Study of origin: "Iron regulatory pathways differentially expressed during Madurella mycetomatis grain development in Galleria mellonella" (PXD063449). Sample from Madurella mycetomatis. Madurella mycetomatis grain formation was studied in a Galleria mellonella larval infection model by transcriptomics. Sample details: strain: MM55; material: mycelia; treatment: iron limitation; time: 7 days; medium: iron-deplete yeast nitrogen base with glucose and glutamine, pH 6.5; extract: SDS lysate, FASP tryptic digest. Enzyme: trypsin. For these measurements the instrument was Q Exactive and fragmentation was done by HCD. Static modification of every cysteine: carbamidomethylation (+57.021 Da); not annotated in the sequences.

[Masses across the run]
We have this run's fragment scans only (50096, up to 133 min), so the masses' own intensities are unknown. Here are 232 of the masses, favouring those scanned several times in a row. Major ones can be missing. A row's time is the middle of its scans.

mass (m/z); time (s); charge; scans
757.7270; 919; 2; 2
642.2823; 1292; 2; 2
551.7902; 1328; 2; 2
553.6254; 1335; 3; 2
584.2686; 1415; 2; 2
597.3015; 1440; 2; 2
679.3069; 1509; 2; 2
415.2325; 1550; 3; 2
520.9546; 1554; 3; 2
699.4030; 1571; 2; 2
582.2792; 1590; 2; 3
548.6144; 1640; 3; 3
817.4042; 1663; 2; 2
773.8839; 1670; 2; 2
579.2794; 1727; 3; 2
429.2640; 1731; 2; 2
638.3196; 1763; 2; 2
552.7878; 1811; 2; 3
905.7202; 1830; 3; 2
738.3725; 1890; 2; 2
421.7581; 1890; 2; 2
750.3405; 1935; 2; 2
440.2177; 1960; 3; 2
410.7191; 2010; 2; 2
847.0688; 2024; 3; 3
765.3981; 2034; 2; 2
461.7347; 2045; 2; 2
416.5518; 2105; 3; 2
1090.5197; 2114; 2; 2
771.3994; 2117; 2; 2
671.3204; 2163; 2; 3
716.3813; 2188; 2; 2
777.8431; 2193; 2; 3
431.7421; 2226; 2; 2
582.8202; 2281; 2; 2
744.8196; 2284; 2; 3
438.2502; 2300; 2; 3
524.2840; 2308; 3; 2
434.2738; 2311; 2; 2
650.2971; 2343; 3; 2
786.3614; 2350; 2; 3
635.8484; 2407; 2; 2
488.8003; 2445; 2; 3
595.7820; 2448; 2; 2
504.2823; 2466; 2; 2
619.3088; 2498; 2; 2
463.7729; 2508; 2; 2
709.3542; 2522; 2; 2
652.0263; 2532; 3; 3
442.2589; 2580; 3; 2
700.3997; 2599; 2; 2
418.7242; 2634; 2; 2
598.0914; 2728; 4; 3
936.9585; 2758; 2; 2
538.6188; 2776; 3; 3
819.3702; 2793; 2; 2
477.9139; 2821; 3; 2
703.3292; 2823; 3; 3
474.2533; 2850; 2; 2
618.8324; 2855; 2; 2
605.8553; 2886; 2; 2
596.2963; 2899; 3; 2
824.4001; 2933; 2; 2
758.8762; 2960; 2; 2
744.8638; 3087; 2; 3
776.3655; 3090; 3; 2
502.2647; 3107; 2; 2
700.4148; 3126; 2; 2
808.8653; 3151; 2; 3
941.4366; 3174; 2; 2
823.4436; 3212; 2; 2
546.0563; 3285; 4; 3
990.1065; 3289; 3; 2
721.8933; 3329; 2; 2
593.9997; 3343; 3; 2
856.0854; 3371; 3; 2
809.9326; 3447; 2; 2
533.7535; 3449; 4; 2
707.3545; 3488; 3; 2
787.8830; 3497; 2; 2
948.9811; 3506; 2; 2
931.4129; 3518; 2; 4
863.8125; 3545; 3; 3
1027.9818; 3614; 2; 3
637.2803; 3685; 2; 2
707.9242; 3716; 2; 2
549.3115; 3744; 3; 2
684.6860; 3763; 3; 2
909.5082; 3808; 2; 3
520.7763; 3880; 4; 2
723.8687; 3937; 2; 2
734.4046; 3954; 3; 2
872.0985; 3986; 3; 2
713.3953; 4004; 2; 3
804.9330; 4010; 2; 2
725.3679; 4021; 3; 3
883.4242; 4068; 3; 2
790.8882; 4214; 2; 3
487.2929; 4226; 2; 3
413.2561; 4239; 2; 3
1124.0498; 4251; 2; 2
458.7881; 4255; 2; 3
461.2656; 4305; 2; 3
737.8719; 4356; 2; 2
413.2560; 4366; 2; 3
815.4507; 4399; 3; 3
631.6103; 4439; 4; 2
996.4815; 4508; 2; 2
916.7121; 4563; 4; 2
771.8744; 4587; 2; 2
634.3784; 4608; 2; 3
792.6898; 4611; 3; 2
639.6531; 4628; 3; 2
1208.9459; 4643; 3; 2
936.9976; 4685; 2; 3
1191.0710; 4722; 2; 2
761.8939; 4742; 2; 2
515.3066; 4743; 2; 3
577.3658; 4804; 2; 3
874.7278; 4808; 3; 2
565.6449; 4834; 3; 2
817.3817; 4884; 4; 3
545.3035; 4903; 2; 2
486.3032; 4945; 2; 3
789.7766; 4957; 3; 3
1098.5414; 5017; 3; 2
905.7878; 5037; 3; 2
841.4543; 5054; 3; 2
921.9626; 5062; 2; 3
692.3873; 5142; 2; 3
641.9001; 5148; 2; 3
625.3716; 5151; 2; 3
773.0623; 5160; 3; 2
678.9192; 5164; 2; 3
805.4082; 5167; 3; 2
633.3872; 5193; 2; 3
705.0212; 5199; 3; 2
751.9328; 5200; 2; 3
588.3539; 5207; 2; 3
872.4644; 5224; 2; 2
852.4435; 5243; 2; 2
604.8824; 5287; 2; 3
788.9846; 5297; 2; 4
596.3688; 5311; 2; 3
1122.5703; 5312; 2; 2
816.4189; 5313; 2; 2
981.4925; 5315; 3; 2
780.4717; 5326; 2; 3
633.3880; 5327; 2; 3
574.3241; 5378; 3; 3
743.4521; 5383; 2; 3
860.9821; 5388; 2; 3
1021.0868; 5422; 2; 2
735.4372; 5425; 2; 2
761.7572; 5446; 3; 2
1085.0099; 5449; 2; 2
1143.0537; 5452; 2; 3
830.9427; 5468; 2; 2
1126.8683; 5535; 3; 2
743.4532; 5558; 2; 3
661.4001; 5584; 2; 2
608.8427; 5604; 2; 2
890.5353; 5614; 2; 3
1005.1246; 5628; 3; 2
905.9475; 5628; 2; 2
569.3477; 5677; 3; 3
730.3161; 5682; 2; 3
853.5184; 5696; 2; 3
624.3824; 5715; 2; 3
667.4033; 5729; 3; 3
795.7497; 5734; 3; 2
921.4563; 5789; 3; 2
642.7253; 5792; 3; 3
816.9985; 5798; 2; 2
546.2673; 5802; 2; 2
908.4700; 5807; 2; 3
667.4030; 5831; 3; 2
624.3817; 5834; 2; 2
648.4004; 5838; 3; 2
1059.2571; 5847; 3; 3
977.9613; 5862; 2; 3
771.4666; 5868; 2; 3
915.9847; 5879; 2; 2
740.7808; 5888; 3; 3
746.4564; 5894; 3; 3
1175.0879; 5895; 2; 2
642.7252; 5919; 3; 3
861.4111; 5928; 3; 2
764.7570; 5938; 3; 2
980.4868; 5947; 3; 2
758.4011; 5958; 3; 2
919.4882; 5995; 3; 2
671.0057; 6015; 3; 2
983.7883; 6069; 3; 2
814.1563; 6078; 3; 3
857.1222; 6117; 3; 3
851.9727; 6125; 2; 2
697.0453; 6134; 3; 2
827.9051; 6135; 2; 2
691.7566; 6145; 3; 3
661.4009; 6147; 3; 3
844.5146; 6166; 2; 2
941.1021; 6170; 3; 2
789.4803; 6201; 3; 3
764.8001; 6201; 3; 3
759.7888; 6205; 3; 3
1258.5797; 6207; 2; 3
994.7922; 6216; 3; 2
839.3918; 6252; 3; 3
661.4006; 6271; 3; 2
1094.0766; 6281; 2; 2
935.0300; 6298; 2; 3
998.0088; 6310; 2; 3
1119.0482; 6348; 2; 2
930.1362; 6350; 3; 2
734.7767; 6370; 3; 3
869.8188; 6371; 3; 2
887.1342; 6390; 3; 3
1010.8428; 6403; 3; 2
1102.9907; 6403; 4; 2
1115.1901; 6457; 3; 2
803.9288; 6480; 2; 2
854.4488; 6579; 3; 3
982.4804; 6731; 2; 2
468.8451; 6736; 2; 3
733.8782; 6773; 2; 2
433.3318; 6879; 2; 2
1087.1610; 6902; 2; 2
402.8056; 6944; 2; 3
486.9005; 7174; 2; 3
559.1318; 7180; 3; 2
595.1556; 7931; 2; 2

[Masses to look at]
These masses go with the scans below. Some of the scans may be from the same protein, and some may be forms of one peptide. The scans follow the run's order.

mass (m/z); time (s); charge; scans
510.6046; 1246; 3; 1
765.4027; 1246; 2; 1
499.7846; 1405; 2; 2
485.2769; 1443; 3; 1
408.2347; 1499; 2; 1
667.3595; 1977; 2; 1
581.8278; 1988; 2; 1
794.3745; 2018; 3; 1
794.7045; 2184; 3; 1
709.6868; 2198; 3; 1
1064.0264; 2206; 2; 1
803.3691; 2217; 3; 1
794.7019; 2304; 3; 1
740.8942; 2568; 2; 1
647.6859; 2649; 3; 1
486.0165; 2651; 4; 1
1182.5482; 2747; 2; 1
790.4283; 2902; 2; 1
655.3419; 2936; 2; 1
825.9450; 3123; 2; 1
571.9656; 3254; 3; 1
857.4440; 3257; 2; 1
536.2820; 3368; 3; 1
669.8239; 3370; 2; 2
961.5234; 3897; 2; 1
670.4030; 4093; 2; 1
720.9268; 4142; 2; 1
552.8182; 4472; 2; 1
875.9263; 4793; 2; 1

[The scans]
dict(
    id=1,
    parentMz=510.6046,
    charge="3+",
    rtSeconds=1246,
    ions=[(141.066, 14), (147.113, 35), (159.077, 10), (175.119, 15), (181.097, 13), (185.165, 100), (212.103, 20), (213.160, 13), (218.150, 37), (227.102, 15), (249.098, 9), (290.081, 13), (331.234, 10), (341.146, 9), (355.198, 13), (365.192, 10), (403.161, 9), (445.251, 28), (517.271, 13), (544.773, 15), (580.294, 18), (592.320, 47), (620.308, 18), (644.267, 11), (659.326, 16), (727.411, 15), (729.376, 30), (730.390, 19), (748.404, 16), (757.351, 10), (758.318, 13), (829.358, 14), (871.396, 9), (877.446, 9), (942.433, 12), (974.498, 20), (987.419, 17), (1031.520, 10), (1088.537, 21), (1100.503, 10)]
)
Candidates, best first:
1. VIGTAGGPEKCEIAK, probability 0.99
Source protein: Probable quinone oxidoreductase (MMYC01_205872, A0A175W4P2)
Peaks accounted for: a2 (185.165) | y2 (218.150) | y1 (147.113) | y10 (1088.537) | y8 (974.498) | internal GGP (212.103) | y6-H2O (730.390) | y11²⁺ (580.294) | y5 (620.308) | y6 (748.404) | y13²⁺ (659.326) | y10²⁺ (544.773) | internal PE (227.102) | internal GT-H2O (141.066) | b2 (213.160) | internal CE (290.081) | internal PEK (355.198) | internal PEKCE (644.267) | y3 (331.234) | internal PEKCEI (757.351) | y9 (1031.520) | internal GT (159.077) | internal GGPE (341.146) | y7 (877.446)

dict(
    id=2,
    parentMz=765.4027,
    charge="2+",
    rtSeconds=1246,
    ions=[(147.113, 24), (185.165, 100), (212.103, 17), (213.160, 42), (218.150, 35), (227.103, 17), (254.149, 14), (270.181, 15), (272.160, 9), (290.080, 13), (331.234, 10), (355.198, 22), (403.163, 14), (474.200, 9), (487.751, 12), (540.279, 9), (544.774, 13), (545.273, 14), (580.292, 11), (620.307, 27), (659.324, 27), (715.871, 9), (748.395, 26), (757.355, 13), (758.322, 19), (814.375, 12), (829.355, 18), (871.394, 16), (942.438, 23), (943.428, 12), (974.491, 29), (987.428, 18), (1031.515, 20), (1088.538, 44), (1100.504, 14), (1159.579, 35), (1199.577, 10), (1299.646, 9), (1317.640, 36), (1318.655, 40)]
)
Same neutral mass as scan 1, at another charge and at about the same time. Recurring here: scan 1's y5, y6, y8, y9, y10, y10²⁺, y11²⁺ and y13²⁺.
Candidates, best first:
1. VIGTAGGPEKCEIAK, probability 0.99
Source protein: Probable quinone oxidoreductase (MMYC01_205872, A0A175W4P2)
Peaks accounted for: a2 (185.165) | y10 (1088.538) | b2 (213.160) | y13 iso1 (1318.655) | y13 (1317.640) | y2 (218.150) | y11 (1159.579) | y8 (974.491) | y13²⁺ (659.324) | y5 (620.307) | y6 (748.395) | y1 (147.113) | internal PEK (355.198) | y9 (1031.515) | internal PE (227.103) | internal GGP (212.103) | b3 (270.181) | internal IGT-H2O (254.149) | internal CEI (403.163) | y10²⁺ iso1 (545.273) | internal CE (290.080) | internal PEKCEI (757.355) | y10²⁺ (544.774) | y8²⁺ (487.751) | y11²⁺ (580.292) | y3 (331.234) | b12 (1199.577) | internal IGT (272.160) | y13-H2O (1299.646) | internal CEIA (474.200) | y14²⁺ (715.871)

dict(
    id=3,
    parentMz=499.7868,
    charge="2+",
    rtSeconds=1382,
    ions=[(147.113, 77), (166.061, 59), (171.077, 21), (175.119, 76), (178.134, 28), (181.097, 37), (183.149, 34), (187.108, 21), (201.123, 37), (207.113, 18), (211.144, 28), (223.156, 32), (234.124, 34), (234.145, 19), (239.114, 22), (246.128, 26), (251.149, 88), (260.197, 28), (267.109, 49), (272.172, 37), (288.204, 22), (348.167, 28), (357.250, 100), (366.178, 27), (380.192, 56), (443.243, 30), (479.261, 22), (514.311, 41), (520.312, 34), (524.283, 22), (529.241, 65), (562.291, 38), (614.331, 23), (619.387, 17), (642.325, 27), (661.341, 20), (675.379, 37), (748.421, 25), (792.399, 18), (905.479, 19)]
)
Candidates, best first:
1. IHEVYPLK, probability 0.99
Source protein: Probable quinone oxidoreductase (MMYC01_205872, A0A175W4P2)
Peaks accounted for: y3 (357.250) | b2 (251.149) | y1 (147.113) | internal HEVY (529.241) | b3 (380.192) | y4 (520.312) | a2 (223.156) | y7²⁺ (443.243) | y2 (260.197) | internal HEV-H2O (348.167) | b5 (642.325) | internal HEV (366.178) | y6 (748.421) | a5 (614.331) | b4 (479.261) | y5 (619.387)

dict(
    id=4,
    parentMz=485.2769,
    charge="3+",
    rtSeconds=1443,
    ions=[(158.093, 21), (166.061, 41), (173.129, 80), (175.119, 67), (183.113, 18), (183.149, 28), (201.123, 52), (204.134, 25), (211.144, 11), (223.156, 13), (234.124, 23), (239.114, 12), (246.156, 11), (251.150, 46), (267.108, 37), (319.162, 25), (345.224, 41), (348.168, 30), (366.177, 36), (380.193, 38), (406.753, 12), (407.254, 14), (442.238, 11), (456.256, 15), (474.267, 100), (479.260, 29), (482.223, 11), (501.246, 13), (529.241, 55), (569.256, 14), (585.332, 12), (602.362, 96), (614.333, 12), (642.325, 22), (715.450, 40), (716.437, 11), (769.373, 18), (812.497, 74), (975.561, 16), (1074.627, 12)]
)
Relative to scan 3, the neutral mass is about 455.25 Da heavier. The peaks in common include scan 3's b2, b3, b4 and b5. Moved by the same mass: scan 3's y1 to 602.362 (y5 here), y2 to 715.450 (y6 here), y3 to 812.497 (y7 here), y4 to 975.561 (y8 here), y5 to 1074.627 (y9 here).
Candidates, best first:
1. IHEVYPLKEVAR, probability 0.99
Source protein: Probable quinone oxidoreductase (MMYC01_205872, A0A175W4P2)
Peaks accounted for: y4 (474.267) | y5 (602.362) | y7 (812.497) | y1 (175.119) | internal HEVY (529.241) | b2 (251.150) | y3 (345.224) | y6 (715.450) | b3 (380.193) | internal HE (267.108) | internal HEV (366.177) | internal HEV-H2O (348.168) | b4 (479.260) | internal PL-CO (183.149) | b5 (642.325) | y1-NH3 (158.093) | y8 (975.561) | y4-H2O (456.256) | a2 (223.156) | y7²⁺ (406.753) | y5-NH3 (585.332) | internal HE-CO (239.114) | y9 (1074.627) | a5 (614.333) | internal PL (211.144) | y2 (246.156)

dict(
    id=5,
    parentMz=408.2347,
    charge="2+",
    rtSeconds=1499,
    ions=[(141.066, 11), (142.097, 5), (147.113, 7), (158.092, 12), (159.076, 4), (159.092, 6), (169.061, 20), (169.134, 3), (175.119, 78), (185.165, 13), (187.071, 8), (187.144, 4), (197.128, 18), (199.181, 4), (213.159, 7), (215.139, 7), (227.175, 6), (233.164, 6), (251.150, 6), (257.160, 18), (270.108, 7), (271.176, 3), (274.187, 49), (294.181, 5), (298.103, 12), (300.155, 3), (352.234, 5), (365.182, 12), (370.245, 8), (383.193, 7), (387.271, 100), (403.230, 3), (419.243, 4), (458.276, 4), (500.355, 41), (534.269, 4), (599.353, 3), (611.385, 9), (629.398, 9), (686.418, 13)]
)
Candidates, best first:
1. EGEILVR, probability 0.99
Source protein: Probable quinone oxidoreductase (MMYC01_205872, A0A175W4P2)
Peaks accounted for: y3 (387.271) | y1 (175.119) | y2 (274.187) | y4 (500.355) | b2-H2O (169.061) | y2-NH3 (257.160) | internal LV-CO (185.165) | y6 (686.418) | y1-NH3 (158.092) | b3-H2O (298.103) | y5-H2O (611.385) | y5 (629.398) | y3-NH3 (370.245) | b2 (187.071) | internal LV (213.159) | internal IL (227.175) | a2 (159.076) | internal IL-CO (199.181) | internal GEI (300.155)

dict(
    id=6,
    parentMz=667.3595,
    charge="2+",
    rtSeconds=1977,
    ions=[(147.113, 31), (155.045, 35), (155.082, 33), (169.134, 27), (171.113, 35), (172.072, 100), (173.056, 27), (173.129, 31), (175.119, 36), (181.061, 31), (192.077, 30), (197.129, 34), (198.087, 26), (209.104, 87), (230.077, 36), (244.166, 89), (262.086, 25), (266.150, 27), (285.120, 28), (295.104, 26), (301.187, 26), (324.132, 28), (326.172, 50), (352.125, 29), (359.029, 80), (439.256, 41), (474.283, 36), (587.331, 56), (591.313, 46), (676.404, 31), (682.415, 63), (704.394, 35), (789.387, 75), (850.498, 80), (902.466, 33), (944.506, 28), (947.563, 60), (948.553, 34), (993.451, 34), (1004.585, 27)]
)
Candidates, best first:
1. GNASGPPAPVELPK, probability 0.99
Source protein: Probable quinone oxidoreductase (MMYC01_205872, A0A175W4P2)
Peaks accounted for: b2 (172.072) | y2 (244.166) | y8 (850.498) | y6 (682.415) | y9 (947.563) | internal PVE (326.172) | internal PPAPVE (591.313) | internal PVEL (439.256) | y9²⁺ (474.283) | b2-NH3 (155.045) | y1 (147.113) | internal PPA (266.150) | y10 (1004.585)

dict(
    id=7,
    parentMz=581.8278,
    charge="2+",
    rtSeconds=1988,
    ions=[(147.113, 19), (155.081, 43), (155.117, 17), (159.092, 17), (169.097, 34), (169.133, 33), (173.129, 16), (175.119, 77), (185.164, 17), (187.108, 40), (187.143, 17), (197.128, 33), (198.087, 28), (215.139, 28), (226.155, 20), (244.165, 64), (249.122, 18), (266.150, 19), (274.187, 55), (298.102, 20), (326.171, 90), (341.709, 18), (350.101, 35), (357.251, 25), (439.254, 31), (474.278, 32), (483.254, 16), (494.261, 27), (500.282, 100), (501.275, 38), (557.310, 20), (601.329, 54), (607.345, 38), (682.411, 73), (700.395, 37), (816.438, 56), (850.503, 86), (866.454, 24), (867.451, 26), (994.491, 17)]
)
Relative to scan 6, the neutral mass is about 171.06 Da lighter. Recurring here: scan 6's y1, y2, y6, y8 and y9²⁺.
Candidates, best first:
1. ASGPPAPVELPK, probability 0.99
Source protein: Probable quinone oxidoreductase (MMYC01_205872, A0A175W4P2)
Peaks accounted for: internal PVE (326.171) | y8 (850.503) | y6 (682.411) | y2 (244.165) | internal PAPVEL (607.345) | y9²⁺ (474.278) | internal PVEL (439.254) | b3-H2O (198.087) | internal PAPVE (494.261) | y3 (357.251) | y2-H2O (226.155) | y1 (147.113) | internal PPA (266.150) | y6²⁺ (341.709)

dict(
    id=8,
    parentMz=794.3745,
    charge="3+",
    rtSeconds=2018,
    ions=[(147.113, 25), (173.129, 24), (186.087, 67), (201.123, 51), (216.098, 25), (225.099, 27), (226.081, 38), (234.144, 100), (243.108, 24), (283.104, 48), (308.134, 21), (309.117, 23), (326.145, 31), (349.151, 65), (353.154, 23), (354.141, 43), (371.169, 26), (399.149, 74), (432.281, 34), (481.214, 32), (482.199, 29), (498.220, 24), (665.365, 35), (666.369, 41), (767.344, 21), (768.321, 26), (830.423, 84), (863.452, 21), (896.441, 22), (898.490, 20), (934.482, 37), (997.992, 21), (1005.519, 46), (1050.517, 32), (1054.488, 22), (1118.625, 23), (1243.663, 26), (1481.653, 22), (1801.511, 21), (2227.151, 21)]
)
Candidates, best first:
1. QNGAQWVVDSHNTNPGEDVVSK, probability 0.90
Source protein: Probable quinone oxidoreductase (MMYC01_205872, A0A175W4P2)
Peaks accounted for: y2 (234.144) | y8 (830.423) | internal PGED (399.149) | b3-NH3 (283.104) | b4-NH3 (354.141) | b2-NH3 (226.081) | y4 (432.281) | b5-H2O (481.214) | b5-NH3 (482.199) | b2-H2O (225.099) | b4 (371.169) | y1 (147.113) | internal NT (216.098) | internal PGEDV (498.220) | b2 (243.108) | b4-H2O (353.154) | y14-NH3 (1481.653) | b7-NH3 (767.344)

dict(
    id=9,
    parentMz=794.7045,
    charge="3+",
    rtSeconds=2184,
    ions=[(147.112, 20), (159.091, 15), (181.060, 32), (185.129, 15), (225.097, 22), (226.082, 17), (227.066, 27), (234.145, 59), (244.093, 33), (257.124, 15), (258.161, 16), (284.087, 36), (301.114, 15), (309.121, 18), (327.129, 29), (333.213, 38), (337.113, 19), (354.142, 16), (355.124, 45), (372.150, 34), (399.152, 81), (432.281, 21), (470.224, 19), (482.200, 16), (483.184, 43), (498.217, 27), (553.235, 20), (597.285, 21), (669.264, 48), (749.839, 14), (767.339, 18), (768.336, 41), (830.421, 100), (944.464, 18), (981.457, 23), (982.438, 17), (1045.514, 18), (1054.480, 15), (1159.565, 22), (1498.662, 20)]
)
Relative to scan 8, the neutral mass is about 0.99 Da heavier. Recurring here: that scan's y1, y2, y4 and y8. Shifted by that mass: that scan's b2 to 244.093, b4 to 372.150.
Candidates, best first:
1. QN[+0.9840]GAQWVVDSHNTNPGEDVVSK, probability 0.99
Source protein: Probable quinone oxidoreductase (MMYC01_205872, A0A175W4P2)
Peaks accounted for: y8 (830.421) | internal PGED (399.152) | y2 (234.145) | b6-NH3 (669.264) | b4-NH3 (355.124) | b5-NH3 (483.184) | b7-NH3 (768.336) | y3 (333.213) | b3-NH3 (284.087) | b4 (372.150) | b2 (244.093) | b2-NH3 (227.066) | internal PGEDV (498.217) | internal SH (225.097) | y11 (1159.565) | internal PGEDVV (597.285) | y4 (432.281) | y1 (147.112) | y14 (1498.662) | y10 (1045.514) | y9 (944.464) | b7-H2O (767.339) | b2-H2O (226.082) | b5-H2O (482.200) | b4-H2O (354.142) | immonium W (159.091) | b3 (301.114) | internal GAQ (257.124) | y14²⁺ (749.839)

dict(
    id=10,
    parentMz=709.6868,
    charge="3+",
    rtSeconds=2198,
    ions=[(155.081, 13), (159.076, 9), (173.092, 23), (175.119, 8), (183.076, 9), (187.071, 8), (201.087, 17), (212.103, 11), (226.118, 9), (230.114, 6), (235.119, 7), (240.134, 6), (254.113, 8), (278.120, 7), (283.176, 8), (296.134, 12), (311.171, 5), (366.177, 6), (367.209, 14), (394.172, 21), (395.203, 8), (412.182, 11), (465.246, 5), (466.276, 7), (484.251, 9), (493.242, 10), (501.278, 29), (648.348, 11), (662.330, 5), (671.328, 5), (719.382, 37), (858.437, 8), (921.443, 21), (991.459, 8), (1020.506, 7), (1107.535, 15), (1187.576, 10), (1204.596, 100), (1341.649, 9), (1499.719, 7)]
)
Candidates, best first:
1. EAAGTVVSAHPSVSDAFPAGTR, probability 0.99
Source protein: Probable quinone oxidoreductase (MMYC01_205872, A0A175W4P2)
Peaks accounted for: y12 (1204.596) | y7 (719.382) | y5 (501.278) | a2 (173.092) | y9 (921.443) | b2 (201.087) | b12 (1107.535) | internal SAH (296.134) | b5-H2O (412.182) | internal AGT-H2O (212.103) | y6 (648.348) | y12-NH3 (1187.576) | y5-NH3 (484.251) | b2-H2O (183.076) | y13 (1341.649) | internal PAG (226.118) | internal GT (159.076) | b3-H2O (254.113) | internal DA (187.071) | internal VSAH (395.203) | y1 (175.119) | internal HP (235.119) | b11 (1020.506) | y15 (1499.719) | internal AGT (230.114) | y13-H2O²⁺ (662.330) | y13²⁺ (671.328)

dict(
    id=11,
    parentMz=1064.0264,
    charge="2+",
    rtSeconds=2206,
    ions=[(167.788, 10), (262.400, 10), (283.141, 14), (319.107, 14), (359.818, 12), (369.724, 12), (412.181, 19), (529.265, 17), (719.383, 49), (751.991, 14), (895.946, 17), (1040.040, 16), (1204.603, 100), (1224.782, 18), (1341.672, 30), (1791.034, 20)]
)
Same neutral mass as scan 10, in a different charge state and at about the same time. The peaks in common include scan 10's y7, y12 and y13.
Candidates, best first:
1. EAAGTVVSAHPSVSDAFPAGTR, probability 0.60
2. another sequence or form, probability 0.40
Source protein: Probable quinone oxidoreductase (MMYC01_205872, A0A175W4P2), if the peptide is right
Peaks accounted for: y12 (1204.603) | y7 (719.383) | y13 (1341.672) | b5-H2O (412.181) | b6 (529.265)

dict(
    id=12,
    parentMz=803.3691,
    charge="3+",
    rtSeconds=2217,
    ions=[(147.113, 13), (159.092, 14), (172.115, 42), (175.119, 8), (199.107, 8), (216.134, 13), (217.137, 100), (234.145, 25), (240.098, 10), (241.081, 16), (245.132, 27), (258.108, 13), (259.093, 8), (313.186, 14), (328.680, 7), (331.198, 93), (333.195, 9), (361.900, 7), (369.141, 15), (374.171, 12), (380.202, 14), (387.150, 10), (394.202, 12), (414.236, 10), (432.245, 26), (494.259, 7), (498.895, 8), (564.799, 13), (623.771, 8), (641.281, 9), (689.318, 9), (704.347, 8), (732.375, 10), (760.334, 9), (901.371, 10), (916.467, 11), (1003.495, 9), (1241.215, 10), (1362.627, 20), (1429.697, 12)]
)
Candidates, best first:
1. MLEEQEASKGTDDEINWTPSK, probability 0.90
Source protein: Deoxyhypusine synthase (MMYC01_207931, A0A175W2I3)
Peaks accounted for: a2 (217.137) | y3 (331.198) | b2 (245.132) | y4 (432.245) | y2 (234.145) | y12 (1362.627) | internal EE-H2O (241.081) | internal EEQ-H2O (369.141) | y3-H2O (313.186) | immonium W (159.092) | y1 (147.113) | y2-H2O (216.134) | internal EQ (258.108) | b3 (374.171) | b8-NH3 (901.371) | internal EEQ (387.150) | internal EQ-H2O (240.098) | y6 (732.375) | y4-H2O (414.236) | internal EE (259.093) | internal TP (199.107)

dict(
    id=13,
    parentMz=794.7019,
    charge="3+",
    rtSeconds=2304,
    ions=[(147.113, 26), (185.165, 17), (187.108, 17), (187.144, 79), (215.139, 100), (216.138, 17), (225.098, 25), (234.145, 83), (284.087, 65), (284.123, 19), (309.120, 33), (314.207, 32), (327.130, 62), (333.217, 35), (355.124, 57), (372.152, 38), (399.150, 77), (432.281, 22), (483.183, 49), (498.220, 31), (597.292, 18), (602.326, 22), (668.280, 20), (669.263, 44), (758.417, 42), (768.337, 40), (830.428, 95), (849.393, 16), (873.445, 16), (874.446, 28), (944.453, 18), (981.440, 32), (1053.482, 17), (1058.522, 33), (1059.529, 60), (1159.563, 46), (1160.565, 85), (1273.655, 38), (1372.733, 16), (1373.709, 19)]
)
The same precursor as scan 9, but 2 min later. Recurring here: that scan's b4, y1, y2, y3, y4, y8, y9 and y11.
Candidates, best first:
1. QN[+0.9840]GAQWVVDSHNTNPGEDVVSK, probability 0.90
Source protein: Probable quinone oxidoreductase (MMYC01_205872, A0A175W4P2)
Peaks accounted for: y8 (830.428) | y2 (234.145) | internal PGED (399.150) | b3-NH3 (284.087) | b4-NH3 (355.124) | b5-NH3 (483.183) | y11 (1159.563) | b6-NH3 (669.263) | b7-NH3 (768.337) | b4 (372.152) | y3 (333.217) | b9-H2O (981.440) | internal PGEDV (498.220) | y1 (147.113) | internal SH (225.098) | y4 (432.281) | b6-H2O (668.280) | internal PGE (284.123) | y9 (944.453) | internal PGEDVV (597.292) | y2-H2O (216.138) | internal VS (187.108)

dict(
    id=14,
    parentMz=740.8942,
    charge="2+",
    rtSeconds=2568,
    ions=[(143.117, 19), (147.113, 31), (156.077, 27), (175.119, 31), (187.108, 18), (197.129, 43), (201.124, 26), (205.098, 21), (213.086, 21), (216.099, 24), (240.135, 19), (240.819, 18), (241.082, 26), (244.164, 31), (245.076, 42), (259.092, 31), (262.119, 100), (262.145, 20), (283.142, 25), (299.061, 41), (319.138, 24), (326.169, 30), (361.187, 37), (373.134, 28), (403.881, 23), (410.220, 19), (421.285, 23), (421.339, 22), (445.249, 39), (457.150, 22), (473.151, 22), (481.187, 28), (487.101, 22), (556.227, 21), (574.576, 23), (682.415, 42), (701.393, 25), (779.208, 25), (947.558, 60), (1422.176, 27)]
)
Compared with scan 6, this peptide measures about 147.07 Da heavier. Shared peaks include that scan's y1, y2, y6 and y9. Shifted by that mass: scan 6's b2 to 319.138 (b3 here).
Candidates, best first:
1. FGNASGPPAPVELPK, probability 0.80
2. another sequence or form, probability 0.20
Source protein: Probable quinone oxidoreductase (MMYC01_205872, A0A175W4P2), if the peptide is right
Peaks accounted for: y9 (947.558) | y6 (682.415) | y1 (147.113) | y2 (244.164) | b3 (319.138) | b2 (205.098)

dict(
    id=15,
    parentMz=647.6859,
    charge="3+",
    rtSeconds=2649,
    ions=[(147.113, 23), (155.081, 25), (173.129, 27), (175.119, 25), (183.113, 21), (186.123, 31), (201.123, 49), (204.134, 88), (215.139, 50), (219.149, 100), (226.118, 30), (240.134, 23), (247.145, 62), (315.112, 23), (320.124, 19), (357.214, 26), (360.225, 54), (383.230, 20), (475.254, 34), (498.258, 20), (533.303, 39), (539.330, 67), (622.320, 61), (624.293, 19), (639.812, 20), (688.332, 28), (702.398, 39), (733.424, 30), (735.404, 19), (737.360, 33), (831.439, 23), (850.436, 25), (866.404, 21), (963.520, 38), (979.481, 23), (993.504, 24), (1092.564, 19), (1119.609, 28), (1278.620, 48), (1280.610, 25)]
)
Candidates, best first:
1. VKEITGGHGVDLIFDGVGK, probability 0.99
Source protein: Probable quinone oxidoreductase (MMYC01_205872, A0A175W4P2)
Peaks accounted for: y2 (204.134) | y6 (622.320) | y4 (360.225) | y9 (963.520) | y5 (475.254) | y2-H2O (186.123) | y11 (1119.609) | b3 (357.214) | y1 (147.113) | internal FDG (320.124) | y7 (735.404)

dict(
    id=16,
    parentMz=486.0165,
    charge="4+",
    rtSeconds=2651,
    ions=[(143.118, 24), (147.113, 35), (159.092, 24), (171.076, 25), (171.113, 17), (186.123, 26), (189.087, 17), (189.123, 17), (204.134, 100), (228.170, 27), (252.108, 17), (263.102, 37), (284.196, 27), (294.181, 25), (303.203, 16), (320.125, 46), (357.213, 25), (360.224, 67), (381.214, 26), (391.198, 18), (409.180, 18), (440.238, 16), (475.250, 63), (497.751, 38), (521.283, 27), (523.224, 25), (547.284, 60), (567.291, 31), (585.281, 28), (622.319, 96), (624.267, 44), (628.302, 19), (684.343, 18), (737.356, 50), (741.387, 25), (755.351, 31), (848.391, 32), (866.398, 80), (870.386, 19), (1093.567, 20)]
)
Same neutral mass as scan 15, in a different charge state and at about the same time. The peaks in common include scan 15's b3, y1, y2, y4, y5 and y6.
Candidates, best first:
1. VKEITGGHGVDLIFDGVGK, probability 0.99
Source protein: Probable quinone oxidoreductase (MMYC01_205872, A0A175W4P2)
Peaks accounted for: y2 (204.134) | y6 (622.319) | y4 (360.224) | y5 (475.250) | b11²⁺ (547.284) | internal FDG (320.125) | y1 (147.113) | b2 (228.170) | y2-H2O (186.123) | b3 (357.213) | b11 (1093.567) | internal HGVD (409.180) | internal GGH (252.108) | b9²⁺ (440.238) | y3 (303.203)

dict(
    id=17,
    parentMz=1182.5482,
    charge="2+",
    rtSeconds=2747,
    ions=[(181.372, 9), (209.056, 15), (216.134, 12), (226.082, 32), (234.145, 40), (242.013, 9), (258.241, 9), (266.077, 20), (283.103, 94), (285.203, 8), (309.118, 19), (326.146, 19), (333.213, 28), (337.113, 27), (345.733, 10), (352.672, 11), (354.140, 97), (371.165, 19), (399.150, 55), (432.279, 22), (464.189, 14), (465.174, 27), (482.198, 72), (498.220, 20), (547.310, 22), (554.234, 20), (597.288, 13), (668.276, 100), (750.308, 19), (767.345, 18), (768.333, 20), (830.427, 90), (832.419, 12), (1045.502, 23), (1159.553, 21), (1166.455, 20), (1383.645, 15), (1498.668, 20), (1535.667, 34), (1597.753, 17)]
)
Relative to scan 8, the neutral mass is about 17.02 Da lighter. Shared peaks include scan 8's y2, y4 and y8. Shifted by that mass: that scan's b2 to 226.082, b4 to 354.140.
Candidates, best first:
1. [-17.0265]-QNGAQWVVDSHNTNPGEDVVSK, probability 0.99
Source protein: Probable quinone oxidoreductase (MMYC01_205872, A0A175W4P2)
Peaks accounted for: b6 (668.276) | b4 (354.140) | b3 (283.103) | y8 (830.427) | b5 (482.198) | internal PGED (399.150) | y2 (234.145) | b2 (226.082) | y3 (333.213) | b4-NH3 (337.113) | b5-NH3 (465.174) | y10 (1045.502) | y5 (547.310) | y4 (432.279) | y11 (1159.553) | internal PGEDV (498.220) | b3-NH3 (266.077) | y14 (1498.668) | b7-NH3 (750.308) | a4 (326.146) | internal NGAQ (371.165) | b7 (767.345) | y15 (1597.753) | b2-NH3 (209.056) | y13 (1383.645) | b5-H2O (464.189) | internal PGEDVV (597.288) | y2-H2O (216.134)

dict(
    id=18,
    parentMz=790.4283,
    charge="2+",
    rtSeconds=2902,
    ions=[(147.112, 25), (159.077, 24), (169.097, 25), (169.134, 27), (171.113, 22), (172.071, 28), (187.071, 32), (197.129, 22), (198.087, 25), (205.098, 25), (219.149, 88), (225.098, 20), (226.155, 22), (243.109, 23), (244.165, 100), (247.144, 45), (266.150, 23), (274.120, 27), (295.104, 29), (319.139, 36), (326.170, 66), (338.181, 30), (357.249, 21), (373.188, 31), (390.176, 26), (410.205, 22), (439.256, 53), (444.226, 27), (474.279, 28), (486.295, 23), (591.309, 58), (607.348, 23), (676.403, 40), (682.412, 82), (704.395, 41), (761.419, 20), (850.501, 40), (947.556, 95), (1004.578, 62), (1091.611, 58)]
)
Against scan 6, the neutral mass is about 246.14 Da heavier. Recurring here: scan 6's y1, y2, y6, y8, y9, y9²⁺ and y10.
Candidates, best first:
1. VFGNASGPPAPVELPK, probability 0.99
Source protein: Probable quinone oxidoreductase (MMYC01_205872, A0A175W4P2)
Peaks accounted for: y2 (244.165) | y9 (947.556) | a2 (219.149) | y6 (682.412) | internal PVE (326.170) | y10 (1004.578) | y11 (1091.611) | internal PPAPVE (591.309) | internal PVEL (439.256) | b2 (247.144) | y8 (850.501) | internal FGN (319.139) | y9²⁺ (474.279) | internal GN (172.071) | internal PV-CO (169.134) | internal FGNA (390.176) | y1 (147.112) | internal FG (205.098) | internal PA (169.097) | internal AS (159.077) | internal GNA (243.109) | internal PPA (266.150) | y4 (486.295) | internal PAPVEL (607.348) | y2-H2O (226.155) | internal PV (197.129) | y3 (357.249)

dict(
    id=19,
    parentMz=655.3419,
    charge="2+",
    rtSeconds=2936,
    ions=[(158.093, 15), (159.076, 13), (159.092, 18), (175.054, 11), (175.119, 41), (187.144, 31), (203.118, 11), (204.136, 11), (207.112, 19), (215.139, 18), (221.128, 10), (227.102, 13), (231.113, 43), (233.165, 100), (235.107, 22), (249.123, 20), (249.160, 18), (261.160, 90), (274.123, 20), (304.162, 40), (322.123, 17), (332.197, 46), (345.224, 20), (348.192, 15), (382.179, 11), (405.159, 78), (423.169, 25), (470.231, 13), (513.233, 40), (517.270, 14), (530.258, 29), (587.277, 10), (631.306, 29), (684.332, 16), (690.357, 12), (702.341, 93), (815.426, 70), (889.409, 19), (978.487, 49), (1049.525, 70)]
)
Candidates, best first:
1. LFAYIATPEER, probability 0.99
Source protein: Probable quinone oxidoreductase (MMYC01_205872, A0A175W4P2)
Peaks accounted for: a2 (233.165) | y6 (702.341) | b2 (261.160) | y7 (815.426) | y9 (1049.525) | y8 (978.487) | b3 (332.197) | y1 (175.119) | y2 (304.162) | y4-NH3 (513.233) | y4 (530.258) | y5 (631.306) | internal AY (235.107) | internal AY-CO (207.112) | y6-H2O (684.332) | internal AYI (348.192) | y1-NH3 (158.093) | internal PE (227.102) | internal FAY (382.179)

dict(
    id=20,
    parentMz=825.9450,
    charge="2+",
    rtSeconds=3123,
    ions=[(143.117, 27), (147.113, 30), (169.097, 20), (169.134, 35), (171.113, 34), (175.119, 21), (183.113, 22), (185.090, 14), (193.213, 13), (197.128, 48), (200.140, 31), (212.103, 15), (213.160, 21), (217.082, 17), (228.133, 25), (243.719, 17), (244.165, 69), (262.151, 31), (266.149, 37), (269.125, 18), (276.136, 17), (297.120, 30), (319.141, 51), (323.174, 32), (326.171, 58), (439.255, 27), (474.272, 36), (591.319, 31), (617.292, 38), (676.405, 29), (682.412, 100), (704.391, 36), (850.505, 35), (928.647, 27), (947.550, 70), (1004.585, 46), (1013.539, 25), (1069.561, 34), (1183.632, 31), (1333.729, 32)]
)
Relative to scan 18, the neutral mass is about 71.03 Da heavier. The peaks in common include that scan's y1, y2, y6, y8, y9 and y10.
Candidates, best first:
1. AVFGNASGPPAPVELPK, probability 0.99
Source protein: Probable quinone oxidoreductase (MMYC01_205872, A0A175W4P2)
Peaks accounted for: y6 (682.412) | y9 (947.550) | y2 (244.165) | internal PVE (326.171) | internal FGN (319.141) | y10 (1004.585) | internal PPA (266.149) | y8 (850.505) | b2 (171.113) | internal GPPA (323.174) | y14 (1333.729) | y1 (147.113) | internal PVEL (439.255) | a2 (143.117)

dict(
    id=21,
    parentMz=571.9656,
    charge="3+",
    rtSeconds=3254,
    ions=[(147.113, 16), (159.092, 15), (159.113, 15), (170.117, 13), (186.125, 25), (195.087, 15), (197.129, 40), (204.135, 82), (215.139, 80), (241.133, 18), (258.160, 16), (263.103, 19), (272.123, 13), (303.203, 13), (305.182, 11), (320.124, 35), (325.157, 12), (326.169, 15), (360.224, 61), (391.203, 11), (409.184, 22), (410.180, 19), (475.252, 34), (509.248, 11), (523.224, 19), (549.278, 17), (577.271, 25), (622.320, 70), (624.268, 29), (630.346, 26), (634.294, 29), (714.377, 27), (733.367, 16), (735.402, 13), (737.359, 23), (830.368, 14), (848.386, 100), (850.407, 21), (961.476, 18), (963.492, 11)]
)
Compared with scan 15, the neutral mass is about 227.16 Da lighter. Shared peaks include that scan's y1, y2, y4, y5, y6 and y7.
Candidates, best first:
1. EITGGHGVDLIFDGVGK, probability 0.90
Source protein: Probable quinone oxidoreductase (MMYC01_205872, A0A175W4P2)
Peaks accounted for: b9-H2O (848.386) | y2 (204.135) | a2 (215.139) | y6 (622.320) | y4 (360.224) | internal FDG (320.124) | y5 (475.252) | b7-H2O (634.294) | y2-H2O (186.125) | b6-H2O (577.271) | internal HGVD (409.184) | internal FD (263.103) | b10-H2O (961.476) | y1 (147.113) | b8-H2O (733.367) | b3-H2O (326.169) | internal GH (195.087) | internal GVD (272.123) | y3 (303.203) | y7 (735.402)

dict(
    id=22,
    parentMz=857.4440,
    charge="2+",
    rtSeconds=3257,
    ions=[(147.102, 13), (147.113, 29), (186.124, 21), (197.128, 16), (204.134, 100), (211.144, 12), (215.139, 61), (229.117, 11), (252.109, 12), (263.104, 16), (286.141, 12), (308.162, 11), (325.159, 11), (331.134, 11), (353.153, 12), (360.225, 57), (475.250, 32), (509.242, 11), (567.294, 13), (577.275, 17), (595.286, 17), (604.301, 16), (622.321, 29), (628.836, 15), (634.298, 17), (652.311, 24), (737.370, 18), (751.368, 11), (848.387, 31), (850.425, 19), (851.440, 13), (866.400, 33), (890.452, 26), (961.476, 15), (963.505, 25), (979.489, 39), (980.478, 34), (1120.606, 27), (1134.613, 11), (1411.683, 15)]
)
The same neutral mass as scan 21, at another charge and at about the same time. The peaks in common include that scan's y1, y2, y4, y5 and y6.
Candidates, best first:
1. EITGGHGVDLIFDGVGK, probability 0.99
Source protein: Probable quinone oxidoreductase (MMYC01_205872, A0A175W4P2)
Peaks accounted for: y2 (204.134) | a2 (215.139) | y4 (360.225) | b10 (979.489) | b9 (866.400) | y5 (475.250) | b9-H2O (848.387) | y1 (147.113) | y6 (622.321) | y9 (963.505) | b7 (652.311) | y2-H2O (186.124) | b7-H2O (634.298) | b6 (595.286) | b6-H2O (577.275) | y6-H2O (604.301) | internal FD (263.104) | b10-H2O (961.476) | b14 (1411.683) | y12²⁺ (628.836) | internal GGH (252.109) | b8 (751.368) | internal DL (229.117)

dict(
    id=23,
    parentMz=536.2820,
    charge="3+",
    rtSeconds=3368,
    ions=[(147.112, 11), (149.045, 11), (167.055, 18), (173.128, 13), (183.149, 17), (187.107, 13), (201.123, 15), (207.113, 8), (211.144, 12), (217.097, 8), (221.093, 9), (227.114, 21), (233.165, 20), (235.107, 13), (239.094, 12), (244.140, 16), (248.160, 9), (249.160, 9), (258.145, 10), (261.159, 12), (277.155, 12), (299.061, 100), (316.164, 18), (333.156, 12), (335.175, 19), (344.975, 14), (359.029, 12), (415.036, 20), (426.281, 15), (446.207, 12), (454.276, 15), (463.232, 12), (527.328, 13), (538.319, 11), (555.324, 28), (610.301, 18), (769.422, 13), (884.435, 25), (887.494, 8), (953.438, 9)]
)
Candidates, best first:
1. SRPITVDDLFQGMK, probability 0.99
Source protein: Deoxyhypusine synthase (MMYC01_207931, A0A175W2I3)
Peaks accounted for: b5 (555.324) | b2-NH3 (227.114) | y3 (335.175) | y5 (610.301) | b2 (244.140) | b4 (454.276) | a4 (426.281) | b7 (769.422) | a5 (527.328) | y4 (463.232) | y4-NH3 (446.207) | internal FQG (333.156) | y1 (147.112) | y8 (953.438)

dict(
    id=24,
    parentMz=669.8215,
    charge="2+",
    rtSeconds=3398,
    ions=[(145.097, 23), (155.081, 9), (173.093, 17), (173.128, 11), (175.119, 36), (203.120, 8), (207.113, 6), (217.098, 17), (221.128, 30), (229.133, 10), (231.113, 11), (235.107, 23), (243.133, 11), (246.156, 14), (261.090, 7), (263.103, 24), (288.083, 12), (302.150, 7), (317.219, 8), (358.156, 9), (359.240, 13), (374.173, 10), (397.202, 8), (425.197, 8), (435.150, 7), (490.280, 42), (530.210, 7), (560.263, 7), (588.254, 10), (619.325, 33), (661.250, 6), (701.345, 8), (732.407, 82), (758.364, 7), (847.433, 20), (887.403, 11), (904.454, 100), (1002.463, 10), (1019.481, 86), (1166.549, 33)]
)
Candidates, best first:
1. ATFDGDLEMIAR, probability 0.99
Source protein: Probable quinone oxidoreductase (MMYC01_205872, A0A175W4P2)
Peaks accounted for: y8 (904.454) | y9 (1019.481) | y6 (732.407) | y4 (490.280) | y1 (175.119) | y10 (1166.549) | y5 (619.325) | internal FD (263.103) | internal FD-CO (235.107) | a2 (145.097) | y7 (847.433) | b2 (173.093) | y2 (246.156) | y3 (359.240) | internal DGD (288.083) | internal LE (243.133) | y9-NH3 (1002.463) | internal LEM (374.173) | b2-H2O (155.081) | internal FDGD (435.150) | internal EM (261.090) | b3-H2O (302.150)

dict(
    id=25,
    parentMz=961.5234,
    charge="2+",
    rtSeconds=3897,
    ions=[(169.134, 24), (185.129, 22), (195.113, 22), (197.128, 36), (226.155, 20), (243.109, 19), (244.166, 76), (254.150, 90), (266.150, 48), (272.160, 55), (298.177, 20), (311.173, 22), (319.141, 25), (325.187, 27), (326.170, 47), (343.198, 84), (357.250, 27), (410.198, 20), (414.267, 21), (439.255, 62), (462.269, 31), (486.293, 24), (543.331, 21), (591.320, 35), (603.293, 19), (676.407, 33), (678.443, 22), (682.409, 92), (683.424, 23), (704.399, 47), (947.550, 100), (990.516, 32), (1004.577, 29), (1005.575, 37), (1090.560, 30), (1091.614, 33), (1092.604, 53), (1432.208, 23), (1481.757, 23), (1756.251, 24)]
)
Against scan 20, this peptide measures about 271.16 Da heavier. The peaks in common include that scan's y2, y6, y9 and y10.
Candidates, best first:
1. GTLAVFGNASGPPAPVELPK, probability 0.90
Source protein: Probable quinone oxidoreductase (MMYC01_205872, A0A175W4P2)
Peaks accounted for: y9 (947.550) | y6 (682.409) | b3-H2O (254.150) | b4 (343.198) | y2 (244.166) | internal PVEL (439.255) | b3 (272.160) | internal PPA (266.150) | internal PVE (326.170) | y10 iso1 (1005.575) | internal PV (197.128) | y11 (1091.614) | internal PPAPV (462.269) | y10 (1004.577) | y3 (357.250) | b4-H2O (325.187) | internal FGN (319.141) | internal PV-CO (169.134) | y4 (486.293) | internal PP (195.113) | internal LA (185.129) | y2-H2O (226.155) | internal GNA (243.109)

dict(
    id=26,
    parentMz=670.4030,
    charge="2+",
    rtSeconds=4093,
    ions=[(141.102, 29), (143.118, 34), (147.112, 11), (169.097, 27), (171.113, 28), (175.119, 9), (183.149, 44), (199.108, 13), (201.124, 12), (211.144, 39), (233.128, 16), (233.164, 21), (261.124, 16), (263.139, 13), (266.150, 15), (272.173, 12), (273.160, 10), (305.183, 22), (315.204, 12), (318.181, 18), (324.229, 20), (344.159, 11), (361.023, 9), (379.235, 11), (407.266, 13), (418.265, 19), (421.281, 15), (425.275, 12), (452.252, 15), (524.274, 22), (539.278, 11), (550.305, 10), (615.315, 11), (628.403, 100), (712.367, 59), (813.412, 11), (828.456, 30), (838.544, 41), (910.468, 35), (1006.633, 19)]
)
Candidates, best first:
1. GLYPAPLPLITGK, probability 0.99
Source protein: Probable quinone oxidoreductase (MMYC01_205872, A0A175W4P2)
Peaks accounted for: y6 (628.403) | y8 (838.544) | a2 (143.118) | b2 (171.113) | y3 (305.183) | internal LPL (324.229) | y10 (1006.633) | y4 (418.265) | internal PAP (266.150) | internal PLPL (421.281) | internal PLIT (425.275) | internal PAPL (379.235) | y1 (147.112)

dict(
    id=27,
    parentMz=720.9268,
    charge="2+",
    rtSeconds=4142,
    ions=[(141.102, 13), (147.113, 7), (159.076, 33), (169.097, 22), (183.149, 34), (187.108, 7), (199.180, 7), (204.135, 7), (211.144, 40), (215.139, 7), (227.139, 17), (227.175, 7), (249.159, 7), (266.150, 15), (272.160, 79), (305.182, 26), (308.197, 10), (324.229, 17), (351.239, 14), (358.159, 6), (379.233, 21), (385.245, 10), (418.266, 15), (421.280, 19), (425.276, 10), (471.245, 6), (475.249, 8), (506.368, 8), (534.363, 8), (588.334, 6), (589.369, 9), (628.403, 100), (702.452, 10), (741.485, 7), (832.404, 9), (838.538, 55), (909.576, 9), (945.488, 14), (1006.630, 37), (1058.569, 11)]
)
Against scan 26, this peptide measures about 101.05 Da heavier. Shared peaks include that scan's y1, y3, y4, y6, y8 and y10. Shifted by that mass: scan 26's b2 to 272.160 (b3 here).
Candidates, best first:
1. TGLYPAPLPLITGK, probability 0.99
Source protein: Probable quinone oxidoreductase (MMYC01_205872, A0A175W4P2)
Peaks accounted for: y6 (628.403) | b3 (272.160) | y8 (838.538) | internal PL (211.144) | y10 (1006.630) | internal PL-CO (183.149) | b2 (159.076) | y3 (305.182) | internal PA (169.097) | internal PAPL (379.233) | internal PLPL (421.280) | internal LPL (324.229) | internal PAP (266.150) | y4 (418.266) | internal PA-CO (141.102) | internal PLIT (425.276) | internal LITG (385.245) | internal PLP (308.197) | internal PAPLPL (589.369) | y9 (909.576) | internal PLPLI (534.363) | internal LI (227.175) | y7 (741.485) | internal LI-CO (199.180) | y1 (147.113) | internal IT (215.139) | y2 (204.135) | y2-NH3 (187.108)

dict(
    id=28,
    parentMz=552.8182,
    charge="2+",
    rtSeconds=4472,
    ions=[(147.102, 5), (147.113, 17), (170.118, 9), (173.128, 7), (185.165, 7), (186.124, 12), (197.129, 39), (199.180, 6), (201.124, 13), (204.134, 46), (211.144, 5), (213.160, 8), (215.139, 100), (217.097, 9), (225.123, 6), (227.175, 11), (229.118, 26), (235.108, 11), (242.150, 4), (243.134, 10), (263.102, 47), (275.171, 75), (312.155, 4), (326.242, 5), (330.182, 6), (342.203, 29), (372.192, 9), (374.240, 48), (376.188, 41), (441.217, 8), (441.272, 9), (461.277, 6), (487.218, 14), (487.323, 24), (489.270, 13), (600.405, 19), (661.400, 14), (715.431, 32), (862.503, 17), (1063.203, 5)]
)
Candidates, best first:
1. ELFDLLVAGK, probability 0.99
Source protein: Probable quinone oxidoreductase (MMYC01_205872, A0A175W4P2)
Peaks accounted for: a2 (215.139) | y3 (275.171) | y4 (374.240) | internal FD (263.102) | y2 (204.134) | internal LFD (376.188) | y7 (715.431) | internal DLL (342.203) | internal DL (229.118) | y5 (487.323) | y6 (600.405) | y1 (147.113) | y8 (862.503) | b4-H2O (487.218) | internal DL-CO (201.124) | internal LFDL (489.270) | y2-H2O (186.124) | internal FD-CO (235.108) | internal LL (227.175) | b2 (243.134) | internal DLLV (441.272) | b3-H2O (372.192) | internal LV (213.160) | internal LV-CO (185.165) | b2-H2O (225.123) | internal LL-CO (199.180) | internal LLV (326.242)

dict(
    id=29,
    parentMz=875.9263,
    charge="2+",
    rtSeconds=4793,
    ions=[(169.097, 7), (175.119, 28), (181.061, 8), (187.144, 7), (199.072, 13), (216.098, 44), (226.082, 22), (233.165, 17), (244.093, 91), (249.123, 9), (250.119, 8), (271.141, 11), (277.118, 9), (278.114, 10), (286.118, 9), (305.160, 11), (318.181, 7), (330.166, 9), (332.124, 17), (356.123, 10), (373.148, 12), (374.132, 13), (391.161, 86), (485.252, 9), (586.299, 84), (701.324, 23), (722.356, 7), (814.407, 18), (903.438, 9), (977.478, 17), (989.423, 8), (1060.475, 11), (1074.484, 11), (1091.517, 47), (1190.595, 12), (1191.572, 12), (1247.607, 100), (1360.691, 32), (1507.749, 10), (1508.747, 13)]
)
Candidates, best first:
1. NEFIGVNYIDTYFR, probability 0.99
Source protein: Probable quinone oxidoreductase (MMYC01_205872, A0A175W4P2)
Peaks accounted for: y10 (1247.607) | b2 (244.093) | b3 (391.161) | y4 (586.299) | y8 (1091.517) | a2 (216.098) | y11 (1360.691) | y1 (175.119) | y5 (701.324) | b2-H2O (226.082) | y6 (814.407) | y7 (977.478) | y12 iso1 (1508.747) | b3-NH3 (374.132) | b3-H2O (373.148) | y9 (1190.595) | y8-NH3 (1074.484) | internal GVN (271.141) | y2-NH3 (305.160) | internal NY (278.114) | y12 (1507.749) | internal EF-CO (249.123) | y3 (485.252) | internal IDT (330.166) | internal EF (277.118) | internal NY-CO (250.119) | internal FIG (318.181)

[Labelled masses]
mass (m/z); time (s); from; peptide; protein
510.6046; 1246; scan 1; VIGTAGGPEKCEIAK; Probable quinone oxidoreductase (A0A175W4P2)
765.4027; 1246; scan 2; VIGTAGGPEKCEIAK; Probable quinone oxidoreductase (A0A175W4P2)
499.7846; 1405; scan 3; IHEVYPLK; Probable quinone oxidoreductase (A0A175W4P2)
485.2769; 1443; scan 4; IHEVYPLKEVAR; Probable quinone oxidoreductase (A0A175W4P2)
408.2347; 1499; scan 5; EGEILVR; Probable quinone oxidoreductase (A0A175W4P2)
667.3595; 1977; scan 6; GNASGPPAPVELPK; Probable quinone oxidoreductase (A0A175W4P2)
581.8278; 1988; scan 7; ASGPPAPVELPK; Probable quinone oxidoreductase (A0A175W4P2)
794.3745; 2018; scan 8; QNGAQWVVDSHNTNPGEDVVSK; Probable quinone oxidoreductase (A0A175W4P2)
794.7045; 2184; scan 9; QN[+0.9840]GAQWVVDSHNTNPGEDVVSK; Probable quinone oxidoreductase (A0A175W4P2)
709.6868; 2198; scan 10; EAAGTVVSAHPSVSDAFPAGTR; Probable quinone oxidoreductase (A0A175W4P2)
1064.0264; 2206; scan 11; EAAGTVVSAHPSVSDAFPAGTR (uncertain); Probable quinone oxidoreductase (A0A175W4P2), if the peptide is right
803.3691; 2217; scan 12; MLEEQEASKGTDDEINWTPSK; Deoxyhypusine synthase (A0A175W2I3)
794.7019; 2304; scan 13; QN[+0.9840]GAQWVVDSHNTNPGEDVVSK; Probable quinone oxidoreductase (A0A175W4P2)
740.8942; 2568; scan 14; FGNASGPPAPVELPK (uncertain); Probable quinone oxidoreductase (A0A175W4P2), if the peptide is right
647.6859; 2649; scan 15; VKEITGGHGVDLIFDGVGK; Probable quinone oxidoreductase (A0A175W4P2)
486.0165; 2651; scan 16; VKEITGGHGVDLIFDGVGK; Probable quinone oxidoreductase (A0A175W4P2)
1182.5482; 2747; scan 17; [-17.0265]-QNGAQWVVDSHNTNPGEDVVSK; Probable quinone oxidoreductase (A0A175W4P2)
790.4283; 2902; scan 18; VFGNASGPPAPVELPK; Probable quinone oxidoreductase (A0A175W4P2)
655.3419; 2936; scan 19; LFAYIATPEER; Probable quinone oxidoreductase (A0A175W4P2)
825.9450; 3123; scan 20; AVFGNASGPPAPVELPK; Probable quinone oxidoreductase (A0A175W4P2)
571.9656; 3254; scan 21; EITGGHGVDLIFDGVGK; Probable quinone oxidoreductase (A0A175W4P2)
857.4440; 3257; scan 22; EITGGHGVDLIFDGVGK; Probable quinone oxidoreductase (A0A175W4P2)
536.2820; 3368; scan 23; SRPITVDDLFQGMK; Deoxyhypusine synthase (A0A175W2I3)
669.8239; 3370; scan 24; ATFDGDLEMIAR; Probable quinone oxidoreductase (A0A175W4P2)
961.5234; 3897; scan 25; GTLAVFGNASGPPAPVELPK; Probable quinone oxidoreductase (A0A175W4P2)
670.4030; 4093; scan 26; GLYPAPLPLITGK; Probable quinone oxidoreductase (A0A175W4P2)
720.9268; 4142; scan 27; TGLYPAPLPLITGK; Probable quinone oxidoreductase (A0A175W4P2)
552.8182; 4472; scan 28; ELFDLLVAGK; Probable quinone oxidoreductase (A0A175W4P2)
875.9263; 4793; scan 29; NEFIGVNYIDTYFR; Probable quinone oxidoreductase (A0A175W4P2)

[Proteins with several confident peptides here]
- Scans 1, 2, 3, 4, 5, 6, 7, 8, 9, 10, 13, 15, 16, 17, 18, 19, 20, 21, 22, 24, 25, 26, 27, 28 and 29: 19 peptides of Probable quinone oxidoreductase (MMYC01_205872, A0A175W4P2). These scans cover residues 36-92, 181-248, 250-269, 282-292, 298-307 and 312-323 of its 341 residues. Scans 11 and 14 may belong here too.
- Scans 12 and 23: 2 peptides of Deoxyhypusine synthase (MMYC01_207931, A0A175W2I3). These scans cover residues 38-51 and 175-195 of its 351 residues.